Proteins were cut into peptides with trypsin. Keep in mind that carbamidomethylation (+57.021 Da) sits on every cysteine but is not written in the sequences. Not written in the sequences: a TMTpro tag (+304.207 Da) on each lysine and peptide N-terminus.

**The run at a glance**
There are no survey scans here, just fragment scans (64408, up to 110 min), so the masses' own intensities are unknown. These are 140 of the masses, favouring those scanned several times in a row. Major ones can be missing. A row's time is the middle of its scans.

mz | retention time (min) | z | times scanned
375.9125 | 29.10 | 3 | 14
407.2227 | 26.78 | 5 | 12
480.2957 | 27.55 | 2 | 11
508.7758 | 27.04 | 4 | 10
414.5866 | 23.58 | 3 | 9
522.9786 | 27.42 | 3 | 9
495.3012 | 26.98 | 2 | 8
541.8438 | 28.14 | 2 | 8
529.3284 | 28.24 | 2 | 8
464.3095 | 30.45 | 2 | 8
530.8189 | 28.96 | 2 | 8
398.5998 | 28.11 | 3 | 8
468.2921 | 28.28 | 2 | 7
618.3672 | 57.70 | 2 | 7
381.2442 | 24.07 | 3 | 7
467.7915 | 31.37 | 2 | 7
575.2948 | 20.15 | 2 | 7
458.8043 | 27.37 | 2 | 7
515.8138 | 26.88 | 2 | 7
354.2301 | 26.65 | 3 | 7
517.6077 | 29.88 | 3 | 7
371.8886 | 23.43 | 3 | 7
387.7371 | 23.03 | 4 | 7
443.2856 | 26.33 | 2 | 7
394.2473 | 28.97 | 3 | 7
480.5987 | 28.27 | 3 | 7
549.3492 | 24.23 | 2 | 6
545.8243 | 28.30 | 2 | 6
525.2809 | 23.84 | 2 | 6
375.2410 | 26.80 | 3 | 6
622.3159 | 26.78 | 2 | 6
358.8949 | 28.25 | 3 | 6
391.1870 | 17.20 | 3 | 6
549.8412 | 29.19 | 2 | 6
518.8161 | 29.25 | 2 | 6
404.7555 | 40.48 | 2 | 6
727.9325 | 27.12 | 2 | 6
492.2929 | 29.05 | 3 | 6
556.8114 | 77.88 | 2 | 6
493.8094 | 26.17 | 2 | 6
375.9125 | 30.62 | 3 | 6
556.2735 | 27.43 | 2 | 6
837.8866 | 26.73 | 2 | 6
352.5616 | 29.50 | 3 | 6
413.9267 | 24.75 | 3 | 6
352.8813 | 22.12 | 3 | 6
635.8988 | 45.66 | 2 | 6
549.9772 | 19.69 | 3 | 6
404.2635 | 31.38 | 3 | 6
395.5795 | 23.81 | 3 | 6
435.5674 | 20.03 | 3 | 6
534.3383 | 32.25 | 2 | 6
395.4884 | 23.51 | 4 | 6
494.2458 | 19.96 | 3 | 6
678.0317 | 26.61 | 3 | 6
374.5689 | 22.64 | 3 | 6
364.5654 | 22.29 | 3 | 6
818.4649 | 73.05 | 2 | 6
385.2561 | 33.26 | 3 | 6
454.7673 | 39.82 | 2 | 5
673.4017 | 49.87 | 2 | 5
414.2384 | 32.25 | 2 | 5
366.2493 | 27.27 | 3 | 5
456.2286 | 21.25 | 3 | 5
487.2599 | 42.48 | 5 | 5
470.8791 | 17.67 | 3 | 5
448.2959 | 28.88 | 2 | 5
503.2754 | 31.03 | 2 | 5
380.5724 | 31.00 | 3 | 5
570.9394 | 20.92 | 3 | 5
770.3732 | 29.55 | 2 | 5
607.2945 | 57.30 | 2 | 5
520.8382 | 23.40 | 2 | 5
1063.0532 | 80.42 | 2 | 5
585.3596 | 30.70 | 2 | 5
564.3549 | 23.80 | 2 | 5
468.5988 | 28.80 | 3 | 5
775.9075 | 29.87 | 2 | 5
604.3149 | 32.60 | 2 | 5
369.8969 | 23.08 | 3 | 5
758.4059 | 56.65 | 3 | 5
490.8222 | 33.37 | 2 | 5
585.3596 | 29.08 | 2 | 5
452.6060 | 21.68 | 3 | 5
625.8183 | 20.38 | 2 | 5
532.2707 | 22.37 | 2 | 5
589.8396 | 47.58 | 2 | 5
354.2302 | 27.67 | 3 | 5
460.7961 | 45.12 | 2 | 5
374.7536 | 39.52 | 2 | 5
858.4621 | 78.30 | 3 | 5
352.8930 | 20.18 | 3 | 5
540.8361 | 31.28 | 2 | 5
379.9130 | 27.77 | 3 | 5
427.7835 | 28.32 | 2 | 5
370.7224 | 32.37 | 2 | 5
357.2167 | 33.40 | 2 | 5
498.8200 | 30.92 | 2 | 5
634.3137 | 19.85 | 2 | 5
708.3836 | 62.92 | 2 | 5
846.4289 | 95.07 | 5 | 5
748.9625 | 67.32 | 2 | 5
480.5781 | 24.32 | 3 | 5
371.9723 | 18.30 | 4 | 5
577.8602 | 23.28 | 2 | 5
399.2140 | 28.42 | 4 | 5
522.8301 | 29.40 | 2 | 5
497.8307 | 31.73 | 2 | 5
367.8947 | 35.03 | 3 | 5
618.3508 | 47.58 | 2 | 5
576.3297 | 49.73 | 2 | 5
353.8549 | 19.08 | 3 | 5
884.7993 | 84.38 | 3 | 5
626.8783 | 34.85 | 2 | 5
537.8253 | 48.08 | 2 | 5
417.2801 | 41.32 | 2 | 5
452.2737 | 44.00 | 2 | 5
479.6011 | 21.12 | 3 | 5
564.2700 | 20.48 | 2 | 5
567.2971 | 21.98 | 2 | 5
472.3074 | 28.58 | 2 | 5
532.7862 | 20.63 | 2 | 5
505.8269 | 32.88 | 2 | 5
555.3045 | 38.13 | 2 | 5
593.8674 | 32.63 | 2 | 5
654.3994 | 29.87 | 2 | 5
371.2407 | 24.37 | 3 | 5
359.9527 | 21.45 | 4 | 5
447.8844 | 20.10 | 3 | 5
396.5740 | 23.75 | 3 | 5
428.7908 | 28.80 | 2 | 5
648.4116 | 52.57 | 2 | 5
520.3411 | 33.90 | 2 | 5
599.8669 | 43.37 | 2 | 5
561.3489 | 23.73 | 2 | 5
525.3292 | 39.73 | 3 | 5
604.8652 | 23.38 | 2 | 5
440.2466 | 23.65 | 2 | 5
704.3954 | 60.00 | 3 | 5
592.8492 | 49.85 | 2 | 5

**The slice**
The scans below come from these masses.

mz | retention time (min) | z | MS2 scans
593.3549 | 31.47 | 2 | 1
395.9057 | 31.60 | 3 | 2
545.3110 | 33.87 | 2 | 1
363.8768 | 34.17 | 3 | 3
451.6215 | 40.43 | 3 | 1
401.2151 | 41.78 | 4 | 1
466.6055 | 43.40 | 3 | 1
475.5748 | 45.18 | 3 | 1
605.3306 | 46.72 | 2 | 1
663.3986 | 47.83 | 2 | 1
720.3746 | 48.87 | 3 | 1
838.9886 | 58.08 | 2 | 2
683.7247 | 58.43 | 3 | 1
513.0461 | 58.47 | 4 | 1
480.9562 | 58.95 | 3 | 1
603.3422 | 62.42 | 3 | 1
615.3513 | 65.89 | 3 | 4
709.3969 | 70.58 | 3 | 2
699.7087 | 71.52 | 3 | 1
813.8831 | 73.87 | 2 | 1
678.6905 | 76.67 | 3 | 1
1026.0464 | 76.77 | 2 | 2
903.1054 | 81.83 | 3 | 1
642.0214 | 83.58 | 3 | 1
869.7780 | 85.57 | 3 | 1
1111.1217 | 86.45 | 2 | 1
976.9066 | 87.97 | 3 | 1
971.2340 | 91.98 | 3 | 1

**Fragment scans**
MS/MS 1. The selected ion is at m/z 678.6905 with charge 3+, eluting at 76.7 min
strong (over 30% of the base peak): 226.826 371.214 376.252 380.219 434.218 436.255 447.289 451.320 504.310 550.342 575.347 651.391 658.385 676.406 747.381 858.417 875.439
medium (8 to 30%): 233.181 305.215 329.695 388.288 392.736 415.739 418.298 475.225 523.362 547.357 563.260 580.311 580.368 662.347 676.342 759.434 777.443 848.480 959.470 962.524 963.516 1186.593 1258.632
Proposed peptides:
  AAGATTANITQ[Ammonia-loss]AIEQMR (confidence 40%)
  AAGATTAN[Ammonia-loss]ITQAIEQMR (confidence 10%)
The fragments leave the site open.
Assigned peaks, taking the likeliest candidate: y3 +QMR (434.218) | y4 +E (563.260) | y5 +I (676.342) | y6 +A (747.381) | y7 +Q[Ammonia-loss] (858.417) | y8 +T (959.470) | y10 +NI (1186.593) | b1 +A (376.252) | b2 +A (447.289) | b3 +G (504.310) | b4 +A (575.347) | b6 +TT (777.443) | b7 +A (848.480) | b8 +N (962.524) | b5-H2O (658.385) | b6-H2O (759.434) | a4 (547.357) | cleaved tag (305.215)

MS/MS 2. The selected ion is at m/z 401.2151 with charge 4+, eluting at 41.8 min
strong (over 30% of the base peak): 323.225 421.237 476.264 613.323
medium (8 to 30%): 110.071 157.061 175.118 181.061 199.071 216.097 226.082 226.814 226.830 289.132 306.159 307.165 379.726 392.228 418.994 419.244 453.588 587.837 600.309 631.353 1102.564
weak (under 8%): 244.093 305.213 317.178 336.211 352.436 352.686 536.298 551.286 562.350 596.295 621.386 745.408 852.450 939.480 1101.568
Proposed peptides:
  NEPSGSLHGLMR (confidence 90%)
Assigned peaks: y1 +R (175.118) | y2 +M (306.159) | y3 +L (419.244) | y4 +G (476.264) | y5 +H (613.323) | y5^2+ (307.165) | y2-NH3 (289.132) | y5-NH3 (596.295) | y8-H2O (852.450) | y9-H2O (939.480) | immonium H (110.071) | cleaved tag (305.213)

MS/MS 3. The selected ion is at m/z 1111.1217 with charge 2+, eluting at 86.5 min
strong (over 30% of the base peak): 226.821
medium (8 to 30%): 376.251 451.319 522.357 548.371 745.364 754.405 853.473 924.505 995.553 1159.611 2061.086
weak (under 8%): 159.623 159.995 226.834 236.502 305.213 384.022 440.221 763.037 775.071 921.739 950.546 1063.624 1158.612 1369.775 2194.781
Proposed peptides:
  ASYQVAAYLADEIAK (confidence 99%)
Assigned peaks: y1 +K (451.319) | y2 +A (522.357) | y6 (950.546) | y7 +L (1063.624) | b1 +A (376.251) | b4 +SYQ (754.405) | b5 +V (853.473) | b6 +A (924.505) | b7 +A (995.553) | b8 +Y (1158.612) | cleaved tag (305.213) | b8 isotope (1159.611)

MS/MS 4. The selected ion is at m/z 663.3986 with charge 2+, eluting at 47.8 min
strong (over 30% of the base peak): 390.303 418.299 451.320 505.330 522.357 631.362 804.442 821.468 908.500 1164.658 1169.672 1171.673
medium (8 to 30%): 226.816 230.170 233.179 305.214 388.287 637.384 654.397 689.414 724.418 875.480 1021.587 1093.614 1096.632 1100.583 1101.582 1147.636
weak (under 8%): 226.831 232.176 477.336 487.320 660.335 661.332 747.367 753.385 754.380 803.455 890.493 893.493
Proposed peptides:
  LSPSDAK (confidence 99%)
Assigned peaks: y1 +K (451.320) | y2 +A (522.357) | y3 +D (637.384) | y4 +S (724.418) | y5 +P (821.468) | y6 +S (908.500) | b1 +L (418.299) | b2 +S (505.330) | b4 +PS (689.414) | b5 +D (804.442) | b6 +A (875.480) | y5-H2O (803.455) | y6-H2O (890.493) | b2-H2O (487.320) | a1 (390.303) | a2 (477.336) | precursor-H2O^2+ (654.397) | cleaved tag (305.214)

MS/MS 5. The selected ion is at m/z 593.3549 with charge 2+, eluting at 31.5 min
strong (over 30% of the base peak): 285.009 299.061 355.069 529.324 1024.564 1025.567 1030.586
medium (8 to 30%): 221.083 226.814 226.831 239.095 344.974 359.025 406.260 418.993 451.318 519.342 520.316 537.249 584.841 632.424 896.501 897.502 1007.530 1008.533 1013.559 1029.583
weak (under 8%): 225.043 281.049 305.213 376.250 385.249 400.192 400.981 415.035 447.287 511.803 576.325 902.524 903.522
Proposed peptides:
  TLIHNRQ (confidence 90%)
Assigned peaks: b1 +T (406.260) | b2 +L (519.342) | b3 +I (632.424) | b4^2+ +H (385.249) | b6^2+ +NR (520.316) | y3-NH3 (400.192) | y4-NH3 (537.249) | b6-NH3^2+ (511.803) | precursor-NH3^2+ (584.841) | cleaved tag (305.213)

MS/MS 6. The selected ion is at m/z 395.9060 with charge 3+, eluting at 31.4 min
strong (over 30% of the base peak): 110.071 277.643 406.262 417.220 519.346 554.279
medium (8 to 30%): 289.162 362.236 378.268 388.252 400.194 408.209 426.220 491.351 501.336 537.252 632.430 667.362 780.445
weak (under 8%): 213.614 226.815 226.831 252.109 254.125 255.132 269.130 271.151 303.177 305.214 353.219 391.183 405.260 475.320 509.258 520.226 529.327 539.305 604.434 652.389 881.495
Same neutral mass as scan 5, in a different charge state and at about the same time. Recurring here: that scan's b1, b2 and b3.
Proposed peptides:
  TLIHNRQ (confidence 99%)
Assigned peaks: y2 +RQ (303.177) | y3 +N (417.220) | y4 +H (554.279) | y4^2+ (277.643) | y5 +I (667.362) | y6 +L (780.445) | b1 +T (406.262) | b2 +L (519.346) | b3 +I (632.430) | y3-NH3 (400.194) | y4-NH3 (537.252) | y4-NH3^2+ (269.130) | b2-H2O (501.336) | a1 (378.268) | a2 (491.351) | a3 (604.434) | int(HN) (252.109) | int(NR) (271.151) | int(HNR) (408.209) | immonium H (110.071) | cleaved tag (305.214)

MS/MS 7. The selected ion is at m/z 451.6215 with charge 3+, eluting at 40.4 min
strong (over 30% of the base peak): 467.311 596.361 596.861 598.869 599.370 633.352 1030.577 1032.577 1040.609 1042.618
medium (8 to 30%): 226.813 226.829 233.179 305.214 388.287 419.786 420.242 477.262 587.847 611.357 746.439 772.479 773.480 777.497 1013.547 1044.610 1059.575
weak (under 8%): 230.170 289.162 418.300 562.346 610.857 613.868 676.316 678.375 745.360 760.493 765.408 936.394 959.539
Proposed peptides:
  DGVGIKR (confidence 90%)
Assigned peaks: y6^2+ (467.311) | b1 +D (420.242) | b2 +G (477.262) | b4 +VG (633.352) | b5 +I (746.439) | y4-NH3 (760.493) | cleaved tag (305.214)

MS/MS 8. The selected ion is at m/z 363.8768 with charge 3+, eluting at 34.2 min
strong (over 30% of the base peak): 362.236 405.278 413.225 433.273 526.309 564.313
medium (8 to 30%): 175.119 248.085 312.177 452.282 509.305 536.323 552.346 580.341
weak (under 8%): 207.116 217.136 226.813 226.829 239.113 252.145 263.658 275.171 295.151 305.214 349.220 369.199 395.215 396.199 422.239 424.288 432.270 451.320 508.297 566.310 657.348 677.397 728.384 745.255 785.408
Proposed peptides:
  GAMLTHR (confidence 99%)
Assigned peaks: y1 +R (175.119) | y2 +H (312.177) | y3 +T (413.225) | y3^2+ (207.116) | y4 +L (526.309) | y4^2+ (263.658) | y5 +M (657.348) | y6 +A (728.384) | b1 +G (362.236) | b2 +A (433.273) | b3 +M (564.313) | b4 +L (677.397) | y2-NH3 (295.151) | y3-H2O (395.215) | y3-NH3 (396.199) | y4-H2O (508.297) | a2 (405.278) | a3 (536.323) | int(TH) (239.113) | cleaved tag (305.214)

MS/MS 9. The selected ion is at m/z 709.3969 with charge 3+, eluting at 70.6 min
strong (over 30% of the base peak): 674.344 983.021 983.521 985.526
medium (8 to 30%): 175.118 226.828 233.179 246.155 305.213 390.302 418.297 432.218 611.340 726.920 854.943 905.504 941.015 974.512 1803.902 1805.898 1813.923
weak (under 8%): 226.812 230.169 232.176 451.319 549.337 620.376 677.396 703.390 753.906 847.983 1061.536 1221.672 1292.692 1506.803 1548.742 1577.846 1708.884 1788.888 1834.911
Proposed peptides:
  IMAGIDKDIEGEAR (confidence 99%)
Assigned peaks: y1 +R (175.118) | y2 +A (246.155) | y4 +GE (432.218) | y6 +IE (674.344) | y8 +KD (1221.672) | y8^2+ (611.340) | y11 +GID (1506.803) | y11^2+ (753.906) | y12 +A (1577.846) | y13 +M (1708.884) | y13^2+ (854.943) | b1 +I (418.297) | b2 +M (549.337) | b3 +A (620.376) | b4 +G (677.396) | b6 +ID (905.504) | b8^2+ +KD (726.920) | b10^2+ +IE (847.983) | b12^2+ +GE (941.015) | a1 (390.302) | precursor-H2O^3+ (703.390) | cleaved tag (305.213)

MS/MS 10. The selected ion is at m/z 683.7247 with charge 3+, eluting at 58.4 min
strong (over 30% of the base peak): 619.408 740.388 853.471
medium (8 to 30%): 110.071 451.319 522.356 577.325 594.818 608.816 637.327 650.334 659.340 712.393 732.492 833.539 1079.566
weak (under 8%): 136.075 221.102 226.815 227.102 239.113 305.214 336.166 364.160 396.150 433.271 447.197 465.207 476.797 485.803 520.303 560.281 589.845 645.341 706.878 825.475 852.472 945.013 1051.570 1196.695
Proposed peptides:
  GASGYLPEHTLPAK (confidence 99%)
Assigned peaks: y1 +K (451.319) | y2 +A (522.356) | y3 +P (619.408) | y4 +L (732.492) | y5 +T (833.539) | y6^2+ +H (485.803) | y8 +PE (1196.695) | b2 +GA (433.271) | b3 +S (520.303) | b4 +G (577.325) | b5 +Y (740.388) | b6 +L (853.471) | b8 +PE (1079.566) | b9^2+ +H (608.816) | b10^2+ +T (659.340) | y6-H2O^2+ (476.797) | y8-H2O^2+ (589.845) | b10-H2O^2+ (650.334) | b11-H2O^2+ (706.878) | a5 (712.393) | a6 (825.475) | a8 (1051.570) | int(HT-H2O) (221.102) | int(PE) (227.102) | int(HT) (239.113) | int(PEH) (364.160) | int(PEHT) (465.207) | immonium H (110.071) | immonium Y (136.075) | cleaved tag (305.214)

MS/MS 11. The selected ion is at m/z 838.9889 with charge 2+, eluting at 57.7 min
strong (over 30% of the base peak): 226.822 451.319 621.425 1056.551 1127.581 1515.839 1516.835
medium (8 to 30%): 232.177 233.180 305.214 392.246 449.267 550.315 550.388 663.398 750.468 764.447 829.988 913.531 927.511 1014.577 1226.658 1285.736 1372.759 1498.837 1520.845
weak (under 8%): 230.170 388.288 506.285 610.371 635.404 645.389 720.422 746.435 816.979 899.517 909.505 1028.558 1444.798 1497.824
Proposed peptides:
  SGTLTYEAVK (confidence 99%)
Assigned peaks: y1 +K (451.319) | y2 +V (550.388) | y3 +A (621.425) | y4 +E (750.468) | y5 +Y (913.531) | y6 +T (1014.577) | y9 +GTL (1285.736) | b1 +S (392.246) | b2 +G (449.267) | b3 +T (550.315) | b4 +L (663.398) | b5 +T (764.447) | b6 +Y (927.511) | b7 +E (1056.551) | b8 +A (1127.581) | b9 +V (1226.658) | b4-H2O (645.389) | b5-H2O (746.435) | b6-H2O (909.505) | a4 (635.404) | a6 (899.517) | a7 (1028.558) | precursor-H2O^2+ (829.988) | cleaved tag (305.214)

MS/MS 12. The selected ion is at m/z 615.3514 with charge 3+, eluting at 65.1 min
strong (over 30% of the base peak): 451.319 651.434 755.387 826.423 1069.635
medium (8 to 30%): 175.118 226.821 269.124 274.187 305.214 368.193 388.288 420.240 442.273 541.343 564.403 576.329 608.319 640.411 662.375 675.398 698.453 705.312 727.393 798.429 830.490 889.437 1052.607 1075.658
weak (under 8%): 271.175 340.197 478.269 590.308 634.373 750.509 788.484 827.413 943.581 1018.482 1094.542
Proposed peptides:
  N[Deamidated]TSFAPGNVSIK (confidence 99%)
Assigned peaks: y1 +K (451.319) | y2 +I (564.403) | y3 +S (651.434) | y4 +V (750.509) | y10^2+ (662.375) | b1 +N[Deamidated] (420.240) | b3 +TS (608.319) | b4 +F (755.387) | b5 +A (826.423) | b8 +PGN (1094.542) | b3-H2O (590.308) | a4 (727.393) | a5 (798.429) | int(PGN) (269.124) | int(PGNV) (368.193) | cleaved tag (305.214)

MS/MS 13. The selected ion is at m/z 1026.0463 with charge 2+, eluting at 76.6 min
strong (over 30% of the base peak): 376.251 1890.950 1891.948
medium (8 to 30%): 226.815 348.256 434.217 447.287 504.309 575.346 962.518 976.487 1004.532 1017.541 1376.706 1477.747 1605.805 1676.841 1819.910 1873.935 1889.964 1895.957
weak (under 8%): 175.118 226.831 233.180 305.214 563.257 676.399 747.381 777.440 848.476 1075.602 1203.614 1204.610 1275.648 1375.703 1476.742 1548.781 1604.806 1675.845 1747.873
Proposed peptides:
  AAGATTANITQAIEQMR (confidence 99%)
Assigned peaks: y1 +R (175.118) | y3 +QM (434.217) | y4 +E (563.257) | y6 +AI (747.381) | y8 +TQ (976.487) | y10 +NI (1203.614) | y12 +TA (1375.703) | y13 +T (1476.742) | y15 +GA (1604.806) | y16 +A (1675.845) | b1 +A (376.251) | b2 +A (447.287) | b3 +G (504.309) | b4 +A (575.346) | b5 +T (676.399) | b6 +T (777.440) | b7 +A (848.476) | b8 +N (962.518) | b9 +I (1075.602) | a1 (348.256) | precursor-NH3^2+ (1017.541) | cleaved tag (305.214) | y10 isotope (1204.610) | y13 isotope (1477.747)

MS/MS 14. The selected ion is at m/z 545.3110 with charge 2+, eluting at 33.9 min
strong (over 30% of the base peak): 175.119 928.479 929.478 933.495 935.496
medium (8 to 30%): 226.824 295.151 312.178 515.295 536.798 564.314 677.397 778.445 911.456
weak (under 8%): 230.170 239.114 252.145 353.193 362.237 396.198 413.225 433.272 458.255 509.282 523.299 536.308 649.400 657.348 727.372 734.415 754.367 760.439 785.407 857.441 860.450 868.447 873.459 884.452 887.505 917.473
The same neutral mass as scan 8, in a different charge state and at about the same time. The peaks in common include scan 8's b1, b2, b3, b4, y1, y2, y3 and y5.
Proposed peptides:
  GAMLTHR (confidence 99%)
Assigned peaks: y1 +R (175.119) | y2 +H (312.178) | y3 +T (413.225) | y5 +ML (657.348) | b1 +G (362.237) | b2 +A (433.272) | b3 +M (564.314) | b4 +L (677.397) | b5 +T (778.445) | b6^2+ +H (458.255) | y2-NH3 (295.151) | y3-NH3 (396.198) | y4-NH3 (509.282) | b5-H2O (760.439) | a4 (649.400) | precursor-H2O^2+ (536.308) | precursor-NH3^2+ (536.798)

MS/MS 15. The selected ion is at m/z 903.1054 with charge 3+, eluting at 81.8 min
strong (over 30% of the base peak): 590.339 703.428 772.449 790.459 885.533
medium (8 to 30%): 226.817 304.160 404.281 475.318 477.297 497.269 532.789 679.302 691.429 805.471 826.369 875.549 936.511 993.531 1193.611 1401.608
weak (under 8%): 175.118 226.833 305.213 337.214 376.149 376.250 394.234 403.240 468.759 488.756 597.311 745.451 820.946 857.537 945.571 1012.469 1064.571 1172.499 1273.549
Proposed peptides:
  ATITNMGAELGATCSVFPYDER (confidence 99%)
Assigned peaks: y1 +R (175.118) | y2 +E (304.160) | y5 +PYD (679.302) | y6 +F (826.369) | y8 +SV (1012.469) | y9 +C (1172.499) | y10 +T (1273.549) | y12 +GA (1401.608) | b1 +A (376.250) | b2 +T (477.297) | b4 +IT (691.429) | b5 +N (805.471) | b6 +M (936.511) | b7 +G (993.531) | b8 +A (1064.571) | b9 +E (1193.611) | int(PYD) (376.149) | cleaved tag (305.213)

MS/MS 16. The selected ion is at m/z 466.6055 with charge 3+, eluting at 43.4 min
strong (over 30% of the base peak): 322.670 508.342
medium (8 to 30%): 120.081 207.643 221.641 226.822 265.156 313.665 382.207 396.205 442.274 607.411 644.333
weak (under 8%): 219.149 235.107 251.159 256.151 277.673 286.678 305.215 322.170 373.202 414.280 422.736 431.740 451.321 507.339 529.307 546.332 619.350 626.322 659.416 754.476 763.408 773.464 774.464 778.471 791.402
Proposed peptides:
  HSDFVGK (confidence 99%)
Assigned peaks: y1 +K (451.321) | y2 +G (508.342) | y3 +V (607.411) | y4 +F (754.476) | b1 +H (442.274) | b1^2+ (221.641) | b2 +S (529.307) | b2^2+ (265.156) | b3 +D (644.333) | b3^2+ (322.670) | b4 +F (791.402) | b4^2+ (396.205) | b2-H2O^2+ (256.151) | b3-H2O (626.322) | b3-H2O^2+ (313.665) | a1 (414.280) | a4 (763.408) | immonium F (120.081) | cleaved tag (305.215)

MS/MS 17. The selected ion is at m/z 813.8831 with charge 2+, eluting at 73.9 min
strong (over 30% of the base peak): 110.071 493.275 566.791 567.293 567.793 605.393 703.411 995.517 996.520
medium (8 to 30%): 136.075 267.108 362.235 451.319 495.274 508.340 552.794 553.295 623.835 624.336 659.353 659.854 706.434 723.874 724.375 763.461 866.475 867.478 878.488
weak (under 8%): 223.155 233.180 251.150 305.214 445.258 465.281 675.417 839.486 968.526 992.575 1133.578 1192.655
Proposed peptides: no confident match

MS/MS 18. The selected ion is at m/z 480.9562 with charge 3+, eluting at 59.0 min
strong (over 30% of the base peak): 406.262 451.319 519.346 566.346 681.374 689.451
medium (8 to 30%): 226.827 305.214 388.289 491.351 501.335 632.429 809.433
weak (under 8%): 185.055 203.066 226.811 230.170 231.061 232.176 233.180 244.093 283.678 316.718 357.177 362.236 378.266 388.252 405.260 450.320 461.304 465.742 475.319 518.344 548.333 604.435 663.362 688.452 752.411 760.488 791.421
Proposed peptides:
  TLLGADDK (confidence 99%)
Assigned peaks: y1 +K (451.319) | y2 +D (566.346) | y2^2+ (283.678) | y3 +D (681.374) | y4 +A (752.411) | y5 +G (809.433) | b1 +T (406.262) | b2 +L (519.346) | b3 +L (632.429) | b4 +G (689.451) | b5 +A (760.488) | y2-H2O (548.333) | y3-H2O (663.362) | y5-H2O (791.421) | b2-H2O (501.335) | a1 (378.266) | a2 (491.351) | a3 (604.435) | int(DD-CO) (203.066) | int(DD) (231.061) | int(GAD) (244.093) | int(LGAD) (357.177) | cleaved tag (305.214)

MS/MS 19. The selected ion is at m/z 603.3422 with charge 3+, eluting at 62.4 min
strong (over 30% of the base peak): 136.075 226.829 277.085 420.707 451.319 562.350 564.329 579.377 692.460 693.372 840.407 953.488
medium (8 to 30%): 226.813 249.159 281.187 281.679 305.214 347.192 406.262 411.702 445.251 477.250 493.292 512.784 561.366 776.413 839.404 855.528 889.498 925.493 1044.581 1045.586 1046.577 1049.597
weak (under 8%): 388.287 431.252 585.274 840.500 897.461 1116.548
Proposed peptides:
  TSAEM[Oxidation]LYLQK (confidence 99%)
Assigned peaks: y1 +K (451.319) | y2 +Q (579.377) | y3 +L (692.460) | y4 +Y (855.528) | b1 +T (406.262) | b2 +S (493.292) | b3 +A (564.329) | b4 +E (693.372) | b5 +M[Oxidation] (840.407) | b6 +L (953.488) | b7 +Y (1116.548) | y2-H2O (561.366) | y2-NH3 (562.350) | y2-NH3^2+ (281.679) | b5-CH4SO (776.413) | b6-CH4SO (889.498) | a6 (925.493) | int(EM[Oxidation]) (277.085) | immonium Y (136.075) | cleaved tag (305.214)

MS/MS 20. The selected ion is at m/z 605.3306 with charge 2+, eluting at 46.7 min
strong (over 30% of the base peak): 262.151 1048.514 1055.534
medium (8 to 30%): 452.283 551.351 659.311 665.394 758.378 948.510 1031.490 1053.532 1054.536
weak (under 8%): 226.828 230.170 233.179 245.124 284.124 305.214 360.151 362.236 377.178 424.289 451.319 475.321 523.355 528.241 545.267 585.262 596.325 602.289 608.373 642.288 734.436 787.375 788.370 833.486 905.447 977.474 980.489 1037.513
Proposed peptides:
  FVGGPADSR (confidence 99%)
Assigned peaks: y2 +SR (262.151) | y3 +D (377.178) | y5 +PA (545.267) | y6 +G (602.289) | y7 +G (659.311) | y8 +V (758.378) | b1 +F (452.283) | b2 +V (551.351) | b3 +G (608.373) | b4 +G (665.394) | b6 +PA (833.486) | b7 +D (948.510) | y2-NH3 (245.124) | y3-NH3 (360.151) | y5-NH3 (528.241) | y6-NH3 (585.262) | y7-NH3 (642.288) | a1 (424.289) | a2 (523.355) | precursor-H2O^2+ (596.325) | int(PAD) (284.124) | cleaved tag (305.214)

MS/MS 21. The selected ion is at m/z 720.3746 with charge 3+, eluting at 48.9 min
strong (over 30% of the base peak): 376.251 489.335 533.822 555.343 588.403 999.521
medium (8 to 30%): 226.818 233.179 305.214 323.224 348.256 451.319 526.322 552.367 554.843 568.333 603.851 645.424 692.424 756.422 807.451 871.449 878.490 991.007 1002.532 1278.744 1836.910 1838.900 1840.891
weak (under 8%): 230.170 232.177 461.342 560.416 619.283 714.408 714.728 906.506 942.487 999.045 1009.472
Proposed peptides: no reliable match

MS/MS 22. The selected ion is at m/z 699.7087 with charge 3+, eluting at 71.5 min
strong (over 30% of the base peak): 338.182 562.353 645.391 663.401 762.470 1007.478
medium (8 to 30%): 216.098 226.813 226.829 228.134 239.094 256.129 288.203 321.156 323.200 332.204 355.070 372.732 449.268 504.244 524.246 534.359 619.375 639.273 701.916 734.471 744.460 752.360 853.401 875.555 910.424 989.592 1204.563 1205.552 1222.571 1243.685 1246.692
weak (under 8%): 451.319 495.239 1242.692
Proposed peptides:
  SGLTVLNTPGTIDADYR (confidence 99%)
Assigned peaks: y2 +YR (338.182) | y4 +AD (524.246) | y5 +D (639.273) | y6 +I (752.360) | y7 +T (853.401) | y8 +G (910.424) | y9 +P (1007.478) | y9^2+ (504.244) | y11 +NT (1222.571) | b2 +SG (449.268) | b3 +L (562.353) | b4 +T (663.401) | b5 +V (762.470) | b6 +L (875.555) | b7 +N (989.592) | y2-NH3 (321.156) | y9-H2O^2+ (495.239) | y11-H2O (1204.563) | y11-NH3 (1205.552) | b4-H2O (645.391) | b5-H2O (744.460) | a3 (534.359) | a5 (734.471) | int(NT) (216.098) | int(LN) (228.134) | int(TPG) (256.129)

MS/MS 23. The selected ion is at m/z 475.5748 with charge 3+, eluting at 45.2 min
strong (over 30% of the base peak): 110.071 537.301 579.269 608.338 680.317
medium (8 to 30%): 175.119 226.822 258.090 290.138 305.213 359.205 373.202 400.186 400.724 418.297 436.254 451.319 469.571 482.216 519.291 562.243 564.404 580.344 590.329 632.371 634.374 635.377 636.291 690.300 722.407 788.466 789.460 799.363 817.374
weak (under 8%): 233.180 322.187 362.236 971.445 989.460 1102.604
Proposed peptides:
  MTAHTPCFR (confidence 99%)
Assigned peaks: y1 +R (175.119) | y2 +F (322.187) | y3 +C (482.216) | y4 +P (579.269) | y4^2+ (290.138) | y5 +T (680.317) | y6 +H (817.374) | y8 +TA (989.460) | b1 +M (436.254) | b2 +T (537.301) | b3 +A (608.338) | b4^2+ +H (373.202) | y4-NH3 (562.243) | y6-H2O (799.363) | y6-H2O^2+ (400.186) | y8-H2O (971.445) | b2-H2O (519.291) | b3-H2O (590.329) | a3 (580.344) | precursor-H2O^3+ (469.571) | int(PC) (258.090) | immonium H (110.071) | cleaved tag (305.213)

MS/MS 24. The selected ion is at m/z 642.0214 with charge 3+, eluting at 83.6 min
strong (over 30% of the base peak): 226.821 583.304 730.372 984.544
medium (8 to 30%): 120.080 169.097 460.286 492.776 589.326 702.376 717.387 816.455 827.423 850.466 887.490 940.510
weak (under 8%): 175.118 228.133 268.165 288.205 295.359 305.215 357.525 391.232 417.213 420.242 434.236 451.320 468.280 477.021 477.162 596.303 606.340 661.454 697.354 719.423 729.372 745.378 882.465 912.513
Proposed peptides:
  YDFPIPAVQEATLR (confidence 99%)
Assigned peaks: y1 +R (175.118) | y2 +L (288.205) | y4 +AT (460.286) | y5 +E (589.326) | y6 +Q (717.387) | y7 +V (816.455) | y8 +A (887.490) | y9 +P (984.544) | y9^2+ (492.776) | b1 +Y (468.280) | b2 +D (583.304) | b3 +F (730.372) | b4 +P (827.423) | b5 +I (940.510) | a3 (702.376) | a5 (912.513) | int(PA) (169.097) | int(VQ) (228.133) | int(PAV) (268.165) | int(PAVQEA) (596.303) | immonium F (120.080) | cleaved tag (305.215)

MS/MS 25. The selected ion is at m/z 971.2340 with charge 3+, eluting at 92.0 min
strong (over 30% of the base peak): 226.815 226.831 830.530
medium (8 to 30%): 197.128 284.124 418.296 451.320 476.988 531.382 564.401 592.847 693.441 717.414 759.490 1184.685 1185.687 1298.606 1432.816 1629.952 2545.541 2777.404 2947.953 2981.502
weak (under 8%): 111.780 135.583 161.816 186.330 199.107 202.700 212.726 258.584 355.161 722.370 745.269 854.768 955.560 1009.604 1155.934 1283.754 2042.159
Proposed peptides:
  LLLDAPEGAVPVPVLDESVELK (confidence 90%)
Assigned peaks: y1 +K (451.320) | y2 +L (564.401) | y3 +E (693.441) | y10 (1432.816) | b1 +L (418.296) | b2 +L (531.382) | b4 +LD (759.490) | b5 +A (830.530) | b9 (1184.685) | b10 +V (1283.754) | int(DAP) (284.124) | int(APEG) (355.161) | b9 isotope (1185.687)

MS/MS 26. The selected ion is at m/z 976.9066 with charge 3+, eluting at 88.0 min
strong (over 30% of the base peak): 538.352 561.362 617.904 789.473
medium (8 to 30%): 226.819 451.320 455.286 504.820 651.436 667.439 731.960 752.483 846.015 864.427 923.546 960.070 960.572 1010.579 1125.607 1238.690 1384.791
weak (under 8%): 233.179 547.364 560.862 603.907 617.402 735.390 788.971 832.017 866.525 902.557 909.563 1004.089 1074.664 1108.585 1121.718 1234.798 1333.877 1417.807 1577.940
Proposed peptides:
  GKDVLIVEDIIDSGNTLSK (confidence 99%)
Assigned peaks: y1 +K (451.320) | y2 +S (538.352) | y3 +L (651.436) | y4 +T (752.483) | y5 +N (866.525) | y6 +G (923.546) | y7 +S (1010.579) | y8 +D (1125.607) | y9 +I (1238.690) | b3 +GKD (909.563) | b3^2+ (455.286) | b4^2+ +V (504.820) | b5 +L (1121.718) | b5^2+ (561.362) | b6 +I (1234.798) | b6^2+ (617.904) | b7 +V (1333.877) | b7^2+ (667.439) | b8^2+ +E (731.960) | b9 +D (1577.940) | b9^2+ (789.473) | b10^2+ +I (846.015) | b11^2+ +I (902.557) | b12^2+ +D (960.070) | y8-NH3 (1108.585) | b12^2+ isotope (960.572)

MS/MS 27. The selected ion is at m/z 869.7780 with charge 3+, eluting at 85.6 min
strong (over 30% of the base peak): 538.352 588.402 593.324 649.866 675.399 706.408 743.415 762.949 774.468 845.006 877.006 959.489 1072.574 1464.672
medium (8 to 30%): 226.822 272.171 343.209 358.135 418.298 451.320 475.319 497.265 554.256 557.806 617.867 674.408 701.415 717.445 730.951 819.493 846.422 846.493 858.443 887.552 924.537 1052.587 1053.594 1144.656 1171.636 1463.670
Proposed peptides:
  IAGEVIQEPDSGFNPFQMAPR (confidence 90%)
Assigned peaks: y2 +PR (272.171) | y3 +A (343.209) | y7 (846.422) | y13 (1463.670) | b1 +I (418.298) | b4 +AGE (675.399) | b5 +V (774.468) | b6 +I (887.552) | b8 +QE (1144.656) | y13 isotope (1464.672)

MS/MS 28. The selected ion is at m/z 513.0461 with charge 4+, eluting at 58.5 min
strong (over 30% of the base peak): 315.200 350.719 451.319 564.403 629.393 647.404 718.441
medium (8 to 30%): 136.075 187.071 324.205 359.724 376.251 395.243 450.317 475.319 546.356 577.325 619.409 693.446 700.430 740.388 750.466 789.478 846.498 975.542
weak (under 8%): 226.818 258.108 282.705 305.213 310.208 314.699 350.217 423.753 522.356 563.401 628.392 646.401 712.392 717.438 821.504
The same neutral mass as scan 10, in a different charge state and at about the same time. The peaks in common include that scan's b4, b5, y1, y2 and y3.
Proposed peptides:
  GASGYLPEHTLPAK (confidence 90%)
Assigned peaks: y1 +K (451.319) | y2 +A (522.356) | y3 +P (619.409) | y3^2+ (310.208) | y6^3+ +HTL (324.205) | b4 (577.325) | b5 +Y (740.388) | a5 (712.392) | immonium Y (136.075) | cleaved tag (305.213)
Probable co-eluting peptide: AVATAAGELK (3+, m/z 513.65): b2 (475.319) | b3 (546.356) | y2 (564.403) | b4 (647.404) | y3 (693.446) | b5 (718.441) | y4 (750.466) | b6 (789.478) | y5 (821.504) | b7 (846.498) | b8 (975.542)

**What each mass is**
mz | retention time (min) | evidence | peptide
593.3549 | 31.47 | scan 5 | TLIHNRQ
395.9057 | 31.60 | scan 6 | TLIHNRQ
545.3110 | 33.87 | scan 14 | GAMLTHR
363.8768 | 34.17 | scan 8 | GAMLTHR
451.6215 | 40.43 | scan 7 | DGVGIKR
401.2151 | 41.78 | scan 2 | NEPSGSLHGLMR
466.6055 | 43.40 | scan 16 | HSDFVGK
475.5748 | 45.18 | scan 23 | MTAHTPCFR
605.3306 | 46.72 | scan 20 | FVGGPADSR
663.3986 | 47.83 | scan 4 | LSPSDAK
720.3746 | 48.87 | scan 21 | unlabelled
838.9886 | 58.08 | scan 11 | SGTLTYEAVK
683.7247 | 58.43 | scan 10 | GASGYLPEHTLPAK
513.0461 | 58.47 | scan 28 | GASGYLPEHTLPAK
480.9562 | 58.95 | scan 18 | TLLGADDK
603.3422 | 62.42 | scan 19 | TSAEM[Oxidation]LYLQK
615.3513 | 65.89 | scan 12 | N[Deamidated]TSFAPGNVSIK
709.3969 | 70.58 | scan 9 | IMAGIDKDIEGEAR
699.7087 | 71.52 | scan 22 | SGLTVLNTPGTIDADYR
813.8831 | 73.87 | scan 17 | unlabelled
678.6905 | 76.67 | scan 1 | AAGATTANITQ[Ammonia-loss]AIEQMR (only a guess)
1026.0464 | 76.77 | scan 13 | AAGATTANITQAIEQMR
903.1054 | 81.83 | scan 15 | ATITNMGAELGATCSVFPYDER
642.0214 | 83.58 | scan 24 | YDFPIPAVQEATLR
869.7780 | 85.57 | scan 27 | IAGEVIQEPDSGFNPFQMAPR
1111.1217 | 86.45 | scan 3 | ASYQVAAYLADEIAK
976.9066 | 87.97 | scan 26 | GKDVLIVEDIIDSGNTLSK
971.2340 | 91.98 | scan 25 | LLLDAPEGAVPVPVLDESVELK